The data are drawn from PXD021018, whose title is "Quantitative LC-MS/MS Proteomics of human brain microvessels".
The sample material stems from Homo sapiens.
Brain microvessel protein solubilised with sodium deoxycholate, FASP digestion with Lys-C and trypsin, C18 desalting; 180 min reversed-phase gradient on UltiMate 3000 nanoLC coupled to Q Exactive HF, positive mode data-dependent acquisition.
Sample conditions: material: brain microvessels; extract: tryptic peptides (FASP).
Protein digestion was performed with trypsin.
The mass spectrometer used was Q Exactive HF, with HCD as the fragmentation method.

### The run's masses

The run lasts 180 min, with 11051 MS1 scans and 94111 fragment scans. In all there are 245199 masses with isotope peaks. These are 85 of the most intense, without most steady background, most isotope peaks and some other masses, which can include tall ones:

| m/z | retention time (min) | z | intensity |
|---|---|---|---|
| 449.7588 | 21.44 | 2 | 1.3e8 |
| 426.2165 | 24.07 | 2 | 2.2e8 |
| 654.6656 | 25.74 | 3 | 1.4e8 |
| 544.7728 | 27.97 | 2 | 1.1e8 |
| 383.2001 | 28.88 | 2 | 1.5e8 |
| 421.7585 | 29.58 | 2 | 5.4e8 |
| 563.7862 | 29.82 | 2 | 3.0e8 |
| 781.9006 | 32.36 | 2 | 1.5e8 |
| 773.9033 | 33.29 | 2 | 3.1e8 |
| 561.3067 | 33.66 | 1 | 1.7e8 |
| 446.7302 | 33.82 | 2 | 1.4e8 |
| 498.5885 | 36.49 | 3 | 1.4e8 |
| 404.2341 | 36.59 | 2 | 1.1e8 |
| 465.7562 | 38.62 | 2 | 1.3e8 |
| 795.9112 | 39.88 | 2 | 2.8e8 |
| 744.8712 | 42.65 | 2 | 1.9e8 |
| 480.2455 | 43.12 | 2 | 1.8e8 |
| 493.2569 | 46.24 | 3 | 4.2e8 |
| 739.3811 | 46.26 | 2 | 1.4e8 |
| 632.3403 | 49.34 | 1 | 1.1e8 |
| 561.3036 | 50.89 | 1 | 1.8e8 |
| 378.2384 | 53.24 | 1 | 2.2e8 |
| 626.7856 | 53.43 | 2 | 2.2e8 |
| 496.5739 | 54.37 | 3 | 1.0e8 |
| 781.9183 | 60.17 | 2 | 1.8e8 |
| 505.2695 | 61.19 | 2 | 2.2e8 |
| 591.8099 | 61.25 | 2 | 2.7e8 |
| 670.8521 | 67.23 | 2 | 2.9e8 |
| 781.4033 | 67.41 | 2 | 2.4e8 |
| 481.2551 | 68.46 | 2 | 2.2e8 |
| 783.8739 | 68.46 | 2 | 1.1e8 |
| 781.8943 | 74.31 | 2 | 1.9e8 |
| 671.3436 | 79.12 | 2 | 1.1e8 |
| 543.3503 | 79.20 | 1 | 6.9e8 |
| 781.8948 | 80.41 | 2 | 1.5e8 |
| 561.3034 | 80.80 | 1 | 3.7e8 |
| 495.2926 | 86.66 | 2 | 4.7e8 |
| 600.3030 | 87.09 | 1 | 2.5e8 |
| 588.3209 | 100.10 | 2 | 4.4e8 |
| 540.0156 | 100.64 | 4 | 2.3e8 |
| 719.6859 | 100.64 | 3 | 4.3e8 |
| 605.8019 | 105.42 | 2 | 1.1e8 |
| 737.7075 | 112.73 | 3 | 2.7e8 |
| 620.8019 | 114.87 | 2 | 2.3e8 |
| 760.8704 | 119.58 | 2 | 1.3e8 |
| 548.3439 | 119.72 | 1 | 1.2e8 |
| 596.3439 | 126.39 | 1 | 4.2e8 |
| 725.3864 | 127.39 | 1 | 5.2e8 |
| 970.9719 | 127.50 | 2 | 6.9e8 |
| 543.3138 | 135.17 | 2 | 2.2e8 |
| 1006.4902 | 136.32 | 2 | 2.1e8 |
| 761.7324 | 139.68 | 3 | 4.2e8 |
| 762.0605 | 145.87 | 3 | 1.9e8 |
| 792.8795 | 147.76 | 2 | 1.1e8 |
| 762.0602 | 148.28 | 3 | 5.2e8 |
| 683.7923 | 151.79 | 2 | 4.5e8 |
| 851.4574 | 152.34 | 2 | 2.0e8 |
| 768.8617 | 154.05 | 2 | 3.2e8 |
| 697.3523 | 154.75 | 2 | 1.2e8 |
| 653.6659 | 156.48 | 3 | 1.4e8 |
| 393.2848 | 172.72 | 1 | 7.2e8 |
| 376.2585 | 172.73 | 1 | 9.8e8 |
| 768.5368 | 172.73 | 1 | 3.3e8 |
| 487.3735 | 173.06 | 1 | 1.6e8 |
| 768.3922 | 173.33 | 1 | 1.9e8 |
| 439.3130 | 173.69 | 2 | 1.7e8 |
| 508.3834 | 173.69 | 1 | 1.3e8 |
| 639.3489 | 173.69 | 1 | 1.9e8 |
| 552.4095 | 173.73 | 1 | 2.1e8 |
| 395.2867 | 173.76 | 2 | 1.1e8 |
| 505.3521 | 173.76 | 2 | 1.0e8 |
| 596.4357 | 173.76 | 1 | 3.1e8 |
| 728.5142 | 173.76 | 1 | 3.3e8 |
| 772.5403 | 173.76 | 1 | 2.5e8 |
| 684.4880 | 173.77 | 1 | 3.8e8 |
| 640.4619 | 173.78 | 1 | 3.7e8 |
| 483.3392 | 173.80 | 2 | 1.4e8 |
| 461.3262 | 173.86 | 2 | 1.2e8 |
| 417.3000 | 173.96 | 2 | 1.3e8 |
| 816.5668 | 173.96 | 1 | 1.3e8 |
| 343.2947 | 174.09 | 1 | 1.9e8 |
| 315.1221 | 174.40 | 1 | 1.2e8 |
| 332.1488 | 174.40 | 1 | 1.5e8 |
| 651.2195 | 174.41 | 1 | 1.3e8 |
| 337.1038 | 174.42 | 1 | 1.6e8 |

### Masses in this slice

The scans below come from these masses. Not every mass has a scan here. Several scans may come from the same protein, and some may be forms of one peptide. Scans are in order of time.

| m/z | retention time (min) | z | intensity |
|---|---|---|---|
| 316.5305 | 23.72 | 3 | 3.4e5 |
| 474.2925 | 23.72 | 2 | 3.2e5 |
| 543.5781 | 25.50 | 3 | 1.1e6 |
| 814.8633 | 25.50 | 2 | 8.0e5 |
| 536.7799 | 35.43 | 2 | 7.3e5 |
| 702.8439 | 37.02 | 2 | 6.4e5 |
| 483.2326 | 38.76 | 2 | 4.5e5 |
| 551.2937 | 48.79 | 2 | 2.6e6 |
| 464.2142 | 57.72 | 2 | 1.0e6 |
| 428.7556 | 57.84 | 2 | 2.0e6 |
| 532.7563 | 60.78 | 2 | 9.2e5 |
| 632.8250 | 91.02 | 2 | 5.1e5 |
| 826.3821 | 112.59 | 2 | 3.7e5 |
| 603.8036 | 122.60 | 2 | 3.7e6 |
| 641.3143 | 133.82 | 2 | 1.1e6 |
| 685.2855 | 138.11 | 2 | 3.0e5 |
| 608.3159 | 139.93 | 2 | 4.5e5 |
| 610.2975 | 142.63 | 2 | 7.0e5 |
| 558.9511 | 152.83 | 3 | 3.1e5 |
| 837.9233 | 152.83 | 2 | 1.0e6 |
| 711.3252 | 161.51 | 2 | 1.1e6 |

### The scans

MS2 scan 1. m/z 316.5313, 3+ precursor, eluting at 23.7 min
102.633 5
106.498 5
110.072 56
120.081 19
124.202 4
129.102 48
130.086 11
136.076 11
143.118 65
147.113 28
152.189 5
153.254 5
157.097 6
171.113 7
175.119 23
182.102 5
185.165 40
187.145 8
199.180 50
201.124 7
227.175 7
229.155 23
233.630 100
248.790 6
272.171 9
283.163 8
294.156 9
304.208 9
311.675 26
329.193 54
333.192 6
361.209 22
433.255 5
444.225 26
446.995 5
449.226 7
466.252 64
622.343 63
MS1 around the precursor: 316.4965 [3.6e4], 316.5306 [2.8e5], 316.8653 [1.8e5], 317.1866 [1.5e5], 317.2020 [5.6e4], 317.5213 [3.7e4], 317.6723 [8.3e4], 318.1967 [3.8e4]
Candidate: LLVGVHGPR [0.99]
Annotated peaks:
110.07 H immonium
129.10 int. VG-CO
157.10 int. VG
175.12 y1
199.18 a2
227.18 b2
233.63 y4 2+
272.17 y2
283.16 y5 2+
294.16 int. GVH
311.68 y6 2+
329.19 y3
361.21 y7 2+
449.23 y4-NH3
466.25 y4
622.34 y6

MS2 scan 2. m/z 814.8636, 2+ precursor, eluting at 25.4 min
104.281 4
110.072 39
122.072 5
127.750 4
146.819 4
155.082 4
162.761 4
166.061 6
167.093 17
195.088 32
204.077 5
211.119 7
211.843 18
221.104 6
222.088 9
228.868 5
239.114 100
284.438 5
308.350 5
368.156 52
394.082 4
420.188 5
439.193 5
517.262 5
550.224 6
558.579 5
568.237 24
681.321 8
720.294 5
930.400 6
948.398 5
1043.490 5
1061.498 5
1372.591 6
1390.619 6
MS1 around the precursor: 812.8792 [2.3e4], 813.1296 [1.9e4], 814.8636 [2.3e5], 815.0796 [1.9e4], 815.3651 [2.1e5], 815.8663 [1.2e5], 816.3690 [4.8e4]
Candidate: THEAEIVEGENHTY [0.99]
Annotated peaks:
110.07 H immonium
211.12 a2
221.10 b2-H2O
239.11 b2
368.16 b3
420.19 y3
439.19 b4
550.22 b5-H2O
568.24 b5
681.32 b6
720.29 y6
930.40 y8-H2O
948.40 y8
1061.50 y9
1372.59 y12-H2O
1390.62 y12

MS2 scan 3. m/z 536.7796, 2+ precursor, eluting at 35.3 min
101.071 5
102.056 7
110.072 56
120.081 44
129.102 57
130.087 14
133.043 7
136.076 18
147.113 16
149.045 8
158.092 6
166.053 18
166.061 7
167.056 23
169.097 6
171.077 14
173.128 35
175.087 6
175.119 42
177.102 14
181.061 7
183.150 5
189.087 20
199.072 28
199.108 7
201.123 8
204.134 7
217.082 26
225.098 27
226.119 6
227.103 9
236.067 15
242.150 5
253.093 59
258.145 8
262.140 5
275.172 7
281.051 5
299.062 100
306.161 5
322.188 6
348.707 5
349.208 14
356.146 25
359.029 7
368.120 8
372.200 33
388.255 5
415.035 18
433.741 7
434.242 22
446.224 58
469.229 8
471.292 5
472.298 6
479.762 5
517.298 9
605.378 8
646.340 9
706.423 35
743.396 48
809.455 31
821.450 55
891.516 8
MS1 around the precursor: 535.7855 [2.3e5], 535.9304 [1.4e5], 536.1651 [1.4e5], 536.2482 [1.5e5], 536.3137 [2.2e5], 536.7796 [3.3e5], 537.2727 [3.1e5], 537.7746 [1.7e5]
Candidate: ESLPEELQK [0.99]
Annotated peaks:
101.07 Q immonium
102.06 a1
129.10 y1-H2O
130.09 y1-NH3
147.11 y1
189.09 a2
199.07 b2-H2O
217.08 b2
258.15 y2-NH3
275.17 y2
372.20 y6 2+
388.26 y3
517.30 y4
646.34 y5
743.40 y6

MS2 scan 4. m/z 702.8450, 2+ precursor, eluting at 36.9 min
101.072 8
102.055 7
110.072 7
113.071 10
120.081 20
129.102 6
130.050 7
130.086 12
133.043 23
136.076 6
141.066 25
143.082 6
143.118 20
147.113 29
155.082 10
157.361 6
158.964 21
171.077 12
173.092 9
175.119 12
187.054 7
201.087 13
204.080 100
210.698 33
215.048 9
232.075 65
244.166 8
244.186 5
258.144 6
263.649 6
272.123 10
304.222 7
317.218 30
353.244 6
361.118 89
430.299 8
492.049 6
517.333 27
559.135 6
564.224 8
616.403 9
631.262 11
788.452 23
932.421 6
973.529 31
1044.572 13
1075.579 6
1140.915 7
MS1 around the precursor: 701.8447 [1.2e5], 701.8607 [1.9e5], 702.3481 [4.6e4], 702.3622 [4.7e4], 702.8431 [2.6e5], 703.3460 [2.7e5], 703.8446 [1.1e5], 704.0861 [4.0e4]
Candidate: C[Carbamidomethyl]AEAGQGDVSIGIK [0.99]
Annotated peaks:
101.07 Q immonium
102.06 E immonium
129.10 y1-H2O
130.09 y1-NH3
133.04 a1
147.11 y1
173.09 int. AE-CO
201.09 int. AE
204.08 a2
232.08 b2
258.14 int. SIG
272.12 int. AEA
317.22 y3
361.12 b3
430.30 y4
517.33 y5
616.40 y6
788.45 y8
973.53 y10
1044.57 y11

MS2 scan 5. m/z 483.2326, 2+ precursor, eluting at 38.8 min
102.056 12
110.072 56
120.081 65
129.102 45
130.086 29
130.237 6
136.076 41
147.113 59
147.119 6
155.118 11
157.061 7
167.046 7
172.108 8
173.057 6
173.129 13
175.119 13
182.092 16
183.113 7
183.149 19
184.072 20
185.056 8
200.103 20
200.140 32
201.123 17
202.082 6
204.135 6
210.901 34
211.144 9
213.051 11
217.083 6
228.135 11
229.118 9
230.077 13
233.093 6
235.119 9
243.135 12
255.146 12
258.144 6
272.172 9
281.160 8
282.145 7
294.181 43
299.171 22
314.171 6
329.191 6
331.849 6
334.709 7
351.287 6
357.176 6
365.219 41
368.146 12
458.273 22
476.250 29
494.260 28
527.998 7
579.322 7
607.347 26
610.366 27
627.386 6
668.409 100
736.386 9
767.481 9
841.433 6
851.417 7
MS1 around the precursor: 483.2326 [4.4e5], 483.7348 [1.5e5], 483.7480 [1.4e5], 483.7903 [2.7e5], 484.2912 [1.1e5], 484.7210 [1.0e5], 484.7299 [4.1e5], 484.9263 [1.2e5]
Candidate: NDELEAFK [0.99]
Annotated peaks:
102.06 E immonium
120.08 F immonium
129.10 y1-H2O
130.09 y1-NH3
147.11 y1
202.08 a2
213.05 b2-NH3
230.08 b2
294.18 y2
314.17 int. LEA
365.22 y3
476.25 y4-H2O
494.26 y4
607.35 y5
736.39 y6
851.42 y7

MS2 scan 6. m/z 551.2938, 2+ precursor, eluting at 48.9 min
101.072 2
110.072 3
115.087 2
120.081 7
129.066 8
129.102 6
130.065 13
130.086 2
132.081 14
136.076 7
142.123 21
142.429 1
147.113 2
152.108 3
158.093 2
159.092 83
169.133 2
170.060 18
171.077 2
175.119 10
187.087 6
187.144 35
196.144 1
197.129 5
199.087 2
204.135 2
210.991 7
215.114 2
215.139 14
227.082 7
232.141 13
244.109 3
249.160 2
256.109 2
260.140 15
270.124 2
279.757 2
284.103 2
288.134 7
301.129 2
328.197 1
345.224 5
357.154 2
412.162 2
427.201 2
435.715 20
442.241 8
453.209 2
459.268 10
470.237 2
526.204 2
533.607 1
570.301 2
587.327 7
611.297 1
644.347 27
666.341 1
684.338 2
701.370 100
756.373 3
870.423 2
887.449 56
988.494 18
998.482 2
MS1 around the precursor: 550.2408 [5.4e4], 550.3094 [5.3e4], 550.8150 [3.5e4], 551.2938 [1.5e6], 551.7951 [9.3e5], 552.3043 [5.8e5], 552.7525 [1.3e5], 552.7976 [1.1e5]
Candidate: ITWGGQNIGR [0.99]
Annotated peaks:
101.07 Q immonium
158.09 y1-NH3
159.09 W immonium
175.12 y1
187.14 a2
197.13 b2-H2O
215.11 y2-NH3
215.14 b2
232.14 y2
244.11 int. WG
260.14 int. TW-CO
270.12 int. TW-H2O
288.13 int. TW
301.13 int. WGG
328.20 y3-NH3
345.22 y3
357.15 int. GGQN
435.72 y8-NH3 2+
442.24 y4-NH3
459.27 y4
570.30 y5-NH3
587.33 y5
644.35 y6
684.34 y7-NH3
701.37 y7
870.42 y8-NH3
887.45 y8
988.49 y9

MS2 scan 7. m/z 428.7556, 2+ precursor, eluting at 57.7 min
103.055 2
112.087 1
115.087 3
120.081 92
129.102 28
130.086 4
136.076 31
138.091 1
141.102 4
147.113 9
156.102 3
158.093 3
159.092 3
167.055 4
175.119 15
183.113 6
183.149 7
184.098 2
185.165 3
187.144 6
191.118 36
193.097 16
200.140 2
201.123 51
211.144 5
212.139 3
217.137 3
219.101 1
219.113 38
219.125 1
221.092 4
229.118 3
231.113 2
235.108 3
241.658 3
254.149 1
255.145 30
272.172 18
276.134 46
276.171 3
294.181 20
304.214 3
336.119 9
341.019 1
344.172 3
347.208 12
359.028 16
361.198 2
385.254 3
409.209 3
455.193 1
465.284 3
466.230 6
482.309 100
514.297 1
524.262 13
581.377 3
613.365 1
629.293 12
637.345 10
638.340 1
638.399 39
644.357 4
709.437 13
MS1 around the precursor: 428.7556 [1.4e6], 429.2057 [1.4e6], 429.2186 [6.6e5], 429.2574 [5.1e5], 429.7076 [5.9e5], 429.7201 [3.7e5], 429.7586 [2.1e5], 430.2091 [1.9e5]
Candidate: FAGVPIPR [0.99]
Annotated peaks:
112.09 R-NH3 immonium
120.08 F immonium
158.09 y1-NH3
175.12 y1
183.15 int. PI-CO
191.12 a2
211.14 int. PI
219.11 b2
241.66 y4 2+
254.15 int. GVP
255.15 y2-NH3
272.17 y2
276.13 b3
385.25 y3
465.28 y4-NH3
482.31 y4
581.38 y5
638.40 y6
709.44 y7

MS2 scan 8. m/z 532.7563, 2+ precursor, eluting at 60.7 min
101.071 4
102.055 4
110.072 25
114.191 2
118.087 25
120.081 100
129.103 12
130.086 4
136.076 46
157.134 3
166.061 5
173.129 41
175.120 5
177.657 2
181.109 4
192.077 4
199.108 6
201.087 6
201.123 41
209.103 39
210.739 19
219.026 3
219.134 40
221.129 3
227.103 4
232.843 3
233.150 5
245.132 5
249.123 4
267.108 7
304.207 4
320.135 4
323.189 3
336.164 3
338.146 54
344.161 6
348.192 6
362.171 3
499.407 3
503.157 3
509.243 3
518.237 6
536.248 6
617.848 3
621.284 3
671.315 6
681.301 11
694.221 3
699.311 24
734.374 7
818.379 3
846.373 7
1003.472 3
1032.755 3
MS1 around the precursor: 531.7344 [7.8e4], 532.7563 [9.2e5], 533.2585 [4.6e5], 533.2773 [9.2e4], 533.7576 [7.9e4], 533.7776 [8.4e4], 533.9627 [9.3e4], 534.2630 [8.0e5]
Candidate: AHEPTYFTV [0.99]
Annotated peaks:
102.06 E immonium
110.07 H immonium
118.09 y1
120.08 F immonium
136.08 Y immonium
181.11 a2
199.11 int. PT
201.12 y2-H2O
209.10 b2
219.13 y2
221.13 int. FT-CO
227.10 int. EP
249.12 int. FT
267.11 int. HE
320.14 b3-H2O
338.15 b3
344.16 int. PTY-H2O
348.19 y3-H2O
362.17 int. PTY
509.24 int. PTYF
518.24 b5-H2O
536.25 b5
671.32 a6
681.30 b6-H2O
699.31 b6
818.38 a7
846.37 b7

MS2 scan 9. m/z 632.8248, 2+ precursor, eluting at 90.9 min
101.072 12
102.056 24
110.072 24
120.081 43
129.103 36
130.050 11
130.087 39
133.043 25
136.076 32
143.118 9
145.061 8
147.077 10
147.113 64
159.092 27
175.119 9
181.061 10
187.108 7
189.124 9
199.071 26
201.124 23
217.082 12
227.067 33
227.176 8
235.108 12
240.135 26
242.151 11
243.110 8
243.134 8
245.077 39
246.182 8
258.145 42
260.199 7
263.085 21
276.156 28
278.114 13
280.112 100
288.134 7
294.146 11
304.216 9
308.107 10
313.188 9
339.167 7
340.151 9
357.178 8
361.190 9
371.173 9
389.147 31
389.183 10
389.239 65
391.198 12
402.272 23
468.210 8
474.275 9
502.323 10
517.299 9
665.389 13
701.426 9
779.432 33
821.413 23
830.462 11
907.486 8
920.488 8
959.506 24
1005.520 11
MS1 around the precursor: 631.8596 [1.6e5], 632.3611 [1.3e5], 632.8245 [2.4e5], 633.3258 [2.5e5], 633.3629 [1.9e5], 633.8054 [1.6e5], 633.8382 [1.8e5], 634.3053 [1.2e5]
Candidate: EDLQNYILEK [0.99]
Annotated peaks:
101.07 Q immonium
102.06 a1
129.10 y1-H2O
130.09 y1-NH3
136.08 Y immonium
147.11 y1
217.08 a2
227.07 b2-H2O
245.08 b2
258.15 y2-H2O
276.16 y2
340.15 b3-H2O
357.18 int. DLQ
389.24 y3
391.20 int. NYI
468.21 b4-H2O
502.32 y4
665.39 y5
779.43 y6
907.49 y7

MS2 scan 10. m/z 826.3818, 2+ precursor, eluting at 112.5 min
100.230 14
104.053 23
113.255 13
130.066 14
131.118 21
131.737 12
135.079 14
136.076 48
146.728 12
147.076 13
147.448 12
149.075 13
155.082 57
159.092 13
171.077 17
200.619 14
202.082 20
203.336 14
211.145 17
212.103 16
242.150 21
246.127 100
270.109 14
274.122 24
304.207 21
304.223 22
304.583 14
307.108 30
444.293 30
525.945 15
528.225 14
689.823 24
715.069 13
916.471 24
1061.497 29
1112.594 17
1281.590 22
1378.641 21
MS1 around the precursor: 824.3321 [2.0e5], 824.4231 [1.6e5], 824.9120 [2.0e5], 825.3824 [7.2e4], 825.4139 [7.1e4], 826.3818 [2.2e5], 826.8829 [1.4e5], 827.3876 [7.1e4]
Candidate: C[Carbamidomethyl]LPGYGGDLC[Carbamidomethyl]DVGLR [0.80]
Annotated peaks:
136.08 Y immonium
246.13 a2
274.12 b2
444.29 y4
689.82 y13 2+
1061.50 y10
1281.59 y12
1378.64 y13

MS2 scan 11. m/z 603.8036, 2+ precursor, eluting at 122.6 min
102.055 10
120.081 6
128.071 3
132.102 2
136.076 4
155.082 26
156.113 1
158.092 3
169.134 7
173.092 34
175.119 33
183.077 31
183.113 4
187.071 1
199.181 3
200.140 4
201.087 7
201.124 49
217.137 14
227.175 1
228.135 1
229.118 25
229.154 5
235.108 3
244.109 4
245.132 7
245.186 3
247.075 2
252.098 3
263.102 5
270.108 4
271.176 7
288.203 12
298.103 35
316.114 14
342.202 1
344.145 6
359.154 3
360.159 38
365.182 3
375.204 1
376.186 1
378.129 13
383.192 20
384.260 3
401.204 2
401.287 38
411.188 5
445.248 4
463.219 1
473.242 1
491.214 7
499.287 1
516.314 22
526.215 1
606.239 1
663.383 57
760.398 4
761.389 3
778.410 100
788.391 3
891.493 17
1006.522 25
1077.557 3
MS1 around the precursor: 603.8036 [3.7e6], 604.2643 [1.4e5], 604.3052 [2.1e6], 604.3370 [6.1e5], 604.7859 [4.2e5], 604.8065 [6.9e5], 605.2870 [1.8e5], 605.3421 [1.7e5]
Candidate: EADIDFDIIR [0.99]
Annotated peaks:
102.06 a1
120.08 F immonium
158.09 y1-NH3
173.09 a2
175.12 y1
183.08 b2-H2O
187.07 int. AD
199.18 int. II-CO
201.09 b2
201.12 int. DI-CO
227.18 int. II
229.12 int. DI
235.11 int. DF-CO
263.10 int. DF
271.18 y2-NH3
288.20 y2
298.10 b3-H2O
316.11 b3
342.20 int. DII
344.15 int. DID
376.19 int. IDF
378.13 int. DFD
384.26 y3-NH3
401.29 y3
411.19 b4-H2O
491.21 int. DIDF
499.29 y4-NH3
516.31 y4
526.22 b5-H2O
663.38 y5
760.40 y6-H2O
761.39 y6-NH3
778.41 y6
891.49 y7
1006.52 y8
1077.56 y9

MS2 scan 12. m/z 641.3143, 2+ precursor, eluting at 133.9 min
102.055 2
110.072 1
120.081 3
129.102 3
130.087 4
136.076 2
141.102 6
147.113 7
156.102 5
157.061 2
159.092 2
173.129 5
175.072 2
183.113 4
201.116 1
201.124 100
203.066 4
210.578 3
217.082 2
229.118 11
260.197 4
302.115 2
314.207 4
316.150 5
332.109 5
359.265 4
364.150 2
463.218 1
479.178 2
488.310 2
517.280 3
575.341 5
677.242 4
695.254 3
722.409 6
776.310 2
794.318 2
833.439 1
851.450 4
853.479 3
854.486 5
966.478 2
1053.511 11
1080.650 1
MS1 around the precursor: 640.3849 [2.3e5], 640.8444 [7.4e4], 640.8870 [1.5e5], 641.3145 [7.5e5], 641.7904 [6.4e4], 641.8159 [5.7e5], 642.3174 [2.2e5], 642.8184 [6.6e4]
Candidate: DISDEFSEVIK [0.99]
Annotated peaks:
102.06 E immonium
120.08 F immonium
129.10 y1-H2O
130.09 y1-NH3
147.11 y1
175.07 int. SD-CO
201.12 a2
203.07 int. SD
217.08 int. SE
229.12 b2
260.20 y2
316.15 b3
332.11 int. SDE
359.27 y3
364.15 int. EFS
463.22 int. FSEV
479.18 int. SDEF
488.31 y4
575.34 y5
722.41 y6
776.31 b7-H2O
794.32 b7
833.44 y7-H2O
851.45 y7
966.48 y8
1053.51 y9

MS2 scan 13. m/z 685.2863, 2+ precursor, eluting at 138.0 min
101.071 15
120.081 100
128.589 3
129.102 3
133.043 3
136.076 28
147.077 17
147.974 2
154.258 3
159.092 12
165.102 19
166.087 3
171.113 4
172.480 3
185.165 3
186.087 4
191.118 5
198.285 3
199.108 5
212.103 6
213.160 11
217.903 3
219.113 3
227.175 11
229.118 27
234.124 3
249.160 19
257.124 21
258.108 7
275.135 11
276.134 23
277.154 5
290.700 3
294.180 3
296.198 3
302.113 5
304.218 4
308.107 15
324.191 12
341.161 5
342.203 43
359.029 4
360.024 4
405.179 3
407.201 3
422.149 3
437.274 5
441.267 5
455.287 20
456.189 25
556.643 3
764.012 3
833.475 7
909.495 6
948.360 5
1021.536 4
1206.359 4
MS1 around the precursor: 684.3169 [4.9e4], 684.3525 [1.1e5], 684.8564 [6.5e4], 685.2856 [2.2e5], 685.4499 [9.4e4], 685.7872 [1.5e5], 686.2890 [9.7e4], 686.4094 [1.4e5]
Candidate: FC[Carbamidomethyl]NPGWDAFQGA [0.80]
Annotated peaks:
101.07 Q immonium
120.08 F immonium
133.04 C(cam) immonium
147.08 y2
159.09 W immonium
257.12 y3-H2O
258.11 y3-NH3
275.14 y3
308.11 b2
341.16 int. PGW
405.18 y4-NH3
422.15 b3
456.19 int. PGWD
948.36 b8

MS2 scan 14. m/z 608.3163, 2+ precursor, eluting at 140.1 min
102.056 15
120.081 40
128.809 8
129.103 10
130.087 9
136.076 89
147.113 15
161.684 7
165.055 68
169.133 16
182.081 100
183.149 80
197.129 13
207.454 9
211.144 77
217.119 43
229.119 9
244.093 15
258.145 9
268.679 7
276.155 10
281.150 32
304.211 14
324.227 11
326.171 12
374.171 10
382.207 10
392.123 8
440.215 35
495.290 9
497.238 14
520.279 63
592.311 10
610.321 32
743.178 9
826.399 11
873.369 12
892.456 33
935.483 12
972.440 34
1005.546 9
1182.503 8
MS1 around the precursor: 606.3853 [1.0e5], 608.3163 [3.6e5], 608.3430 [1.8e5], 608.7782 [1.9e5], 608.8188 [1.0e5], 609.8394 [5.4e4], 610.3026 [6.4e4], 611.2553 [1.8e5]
Candidate: LGPGGLDPVEVY [0.90]
Annotated peaks:
102.06 E immonium
136.08 Y immonium
182.08 y1
281.15 y2
326.17 int. LDP
382.21 b5
440.22 int. PGGLD
495.29 b6
592.31 b7-H2O
610.32 b7
935.48 b10

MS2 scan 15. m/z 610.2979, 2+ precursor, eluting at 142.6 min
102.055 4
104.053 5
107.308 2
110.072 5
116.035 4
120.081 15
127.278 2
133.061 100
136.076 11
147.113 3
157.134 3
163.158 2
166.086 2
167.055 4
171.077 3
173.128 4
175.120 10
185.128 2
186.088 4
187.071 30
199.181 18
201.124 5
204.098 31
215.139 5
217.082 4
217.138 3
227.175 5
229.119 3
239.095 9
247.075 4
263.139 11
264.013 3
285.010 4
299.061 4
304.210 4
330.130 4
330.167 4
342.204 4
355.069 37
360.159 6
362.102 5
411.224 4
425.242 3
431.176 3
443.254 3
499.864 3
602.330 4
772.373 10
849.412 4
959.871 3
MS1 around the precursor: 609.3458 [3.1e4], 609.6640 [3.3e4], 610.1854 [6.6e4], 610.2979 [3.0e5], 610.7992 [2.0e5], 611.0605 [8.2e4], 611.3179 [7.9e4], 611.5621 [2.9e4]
Candidate: LLDTVDDMLAN [0.99]
Annotated peaks:
104.05 M immonium
116.04 y1-NH3
133.06 y1
157.13 int. LA-CO
173.13 int. TV-CO
185.13 int. LA
186.09 y2-H2O
187.07 y2-NH3
199.18 a2
201.12 int. TV
204.10 y2
217.08 int. DT
227.18 b2
229.12 int. LD
247.08 int. DM
330.13 int. VDD
330.17 int. LDT
342.20 b3
360.16 int. DML
362.10 int. DDM
425.24 b4-H2O
431.18 int. DTVD
443.25 b4
772.37 b7

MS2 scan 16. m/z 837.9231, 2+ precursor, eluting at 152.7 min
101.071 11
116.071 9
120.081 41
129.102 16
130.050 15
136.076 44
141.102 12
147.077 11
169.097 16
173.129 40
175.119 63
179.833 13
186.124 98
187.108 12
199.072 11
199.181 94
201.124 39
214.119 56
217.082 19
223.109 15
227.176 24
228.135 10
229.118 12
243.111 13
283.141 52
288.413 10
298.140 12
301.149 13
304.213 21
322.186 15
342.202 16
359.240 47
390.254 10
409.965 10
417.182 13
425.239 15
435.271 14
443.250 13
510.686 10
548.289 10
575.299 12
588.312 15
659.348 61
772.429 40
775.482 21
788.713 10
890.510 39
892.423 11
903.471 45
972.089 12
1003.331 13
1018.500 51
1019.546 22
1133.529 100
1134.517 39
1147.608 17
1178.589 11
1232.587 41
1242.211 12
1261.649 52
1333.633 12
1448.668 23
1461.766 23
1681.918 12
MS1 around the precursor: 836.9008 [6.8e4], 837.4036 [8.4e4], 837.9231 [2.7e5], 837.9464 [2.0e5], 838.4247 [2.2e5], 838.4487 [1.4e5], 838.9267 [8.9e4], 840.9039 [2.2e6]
Against scan 15, this peptide measures about 455.25 Da heavier. Shared peaks include that scan's b2, b3 and b4. Shifted by that mass: that scan's y1 to 588.31 (y5 here), y2 to 659.35 (y6 here).
Candidate: LLDTVDDMLANDIAR [0.99]
Annotated peaks:
175.12 y1
199.18 a2
227.18 b2
342.20 b3
359.24 y3
425.24 b4-H2O
443.25 b4
588.31 y5
659.35 y6
772.43 y7
903.47 y8
1018.50 y9
1133.53 y10
1232.59 y11
1333.63 y12
1448.67 y13

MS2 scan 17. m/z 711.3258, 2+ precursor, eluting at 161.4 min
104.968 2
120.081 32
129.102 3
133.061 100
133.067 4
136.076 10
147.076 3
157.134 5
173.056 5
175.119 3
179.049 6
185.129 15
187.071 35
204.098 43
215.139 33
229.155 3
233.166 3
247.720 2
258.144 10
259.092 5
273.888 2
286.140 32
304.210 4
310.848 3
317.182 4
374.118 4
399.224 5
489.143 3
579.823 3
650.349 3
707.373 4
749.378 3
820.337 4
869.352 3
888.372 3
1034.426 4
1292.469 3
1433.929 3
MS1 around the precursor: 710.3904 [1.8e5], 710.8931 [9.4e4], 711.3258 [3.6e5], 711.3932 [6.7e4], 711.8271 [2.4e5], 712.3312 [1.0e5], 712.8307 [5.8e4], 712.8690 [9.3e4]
Candidate: DGLLDDEEFALAN [0.99]
Annotated peaks:
120.08 F immonium
133.06 y1
157.13 int. AL-CO
173.06 b2
185.13 int. AL
187.07 y2-NH3
204.10 y2
258.14 a3
259.09 int. EE
286.14 b3
317.18 y3
374.12 int. DEE
399.22 b4
869.35 b8-H2O
1034.43 b9

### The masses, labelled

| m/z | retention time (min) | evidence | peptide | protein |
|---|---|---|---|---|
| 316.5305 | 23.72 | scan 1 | LLVGVHGPR | FLNA |
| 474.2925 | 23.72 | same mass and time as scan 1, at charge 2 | LLVGVHGPR | FLNA |
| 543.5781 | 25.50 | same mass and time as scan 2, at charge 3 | THEAEIVEGENHTY | FLNA |
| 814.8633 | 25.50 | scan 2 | THEAEIVEGENHTY | FLNA |
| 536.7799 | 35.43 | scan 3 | ESLPEELQK | CDC37 |
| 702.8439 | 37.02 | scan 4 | C[Carbamidomethyl]AEAGQGDVSIGIK | FLNA |
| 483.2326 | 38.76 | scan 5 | NDELEAFK | CDC37 |
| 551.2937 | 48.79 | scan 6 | ITWGGQNIGR | FLNA |
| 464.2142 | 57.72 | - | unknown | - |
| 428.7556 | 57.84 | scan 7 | FAGVPIPR | FLNA |
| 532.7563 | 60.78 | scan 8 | AHEPTYFTV | FLNA |
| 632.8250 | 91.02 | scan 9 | EDLQNYILEK | TMX4 |
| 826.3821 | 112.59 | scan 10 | C[Carbamidomethyl]LPGYGGDLC[Carbamidomethyl]DVGLR (uncertain) | BCAN, if the peptide is right |
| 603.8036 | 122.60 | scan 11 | EADIDFDIIR | FLNA |
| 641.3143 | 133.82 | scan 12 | DISDEFSEVIK | EHD1 (or a close relative) |
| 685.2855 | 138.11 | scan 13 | FC[Carbamidomethyl]NPGWDAFQGA (uncertain) | BCAN, if the peptide is right |
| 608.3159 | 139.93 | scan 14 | LGPGGLDPVEVY | CDC37 |
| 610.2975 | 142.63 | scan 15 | LLDTVDDMLAN | EHD1 |
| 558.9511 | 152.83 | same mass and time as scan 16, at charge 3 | LLDTVDDMLANDIAR | EHD1 |
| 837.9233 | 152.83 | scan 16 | LLDTVDDMLANDIAR | EHD1 |
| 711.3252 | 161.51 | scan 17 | DGLLDDEEFALAN | EHD1 |

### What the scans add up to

- Scans 1, 2, 4, 6, 7, 8 and 11: 7 peptides of Filamin-A (FLNA, P21333). These scans cover residues 460-467, 554-563, 786-794, 796-809, 819-828, 2185-2198 and 2590-2598 of its 2647 residues.
- Scans 3, 5 and 14: 3 peptides of Hsp90 co-chaperone Cdc37 (CDC37, Q16543). These scans cover residues 253-260 and 287-307 of its 378 residues.
- Scans 12, 15, 16 and 17: 4 peptides of EH domain-containing protein 1 (EHD1, Q9H4M9). These scans cover residues 195-205, 378-392 and 493-505 of its 534 residues. 1 of the peptides could also come from a close relative.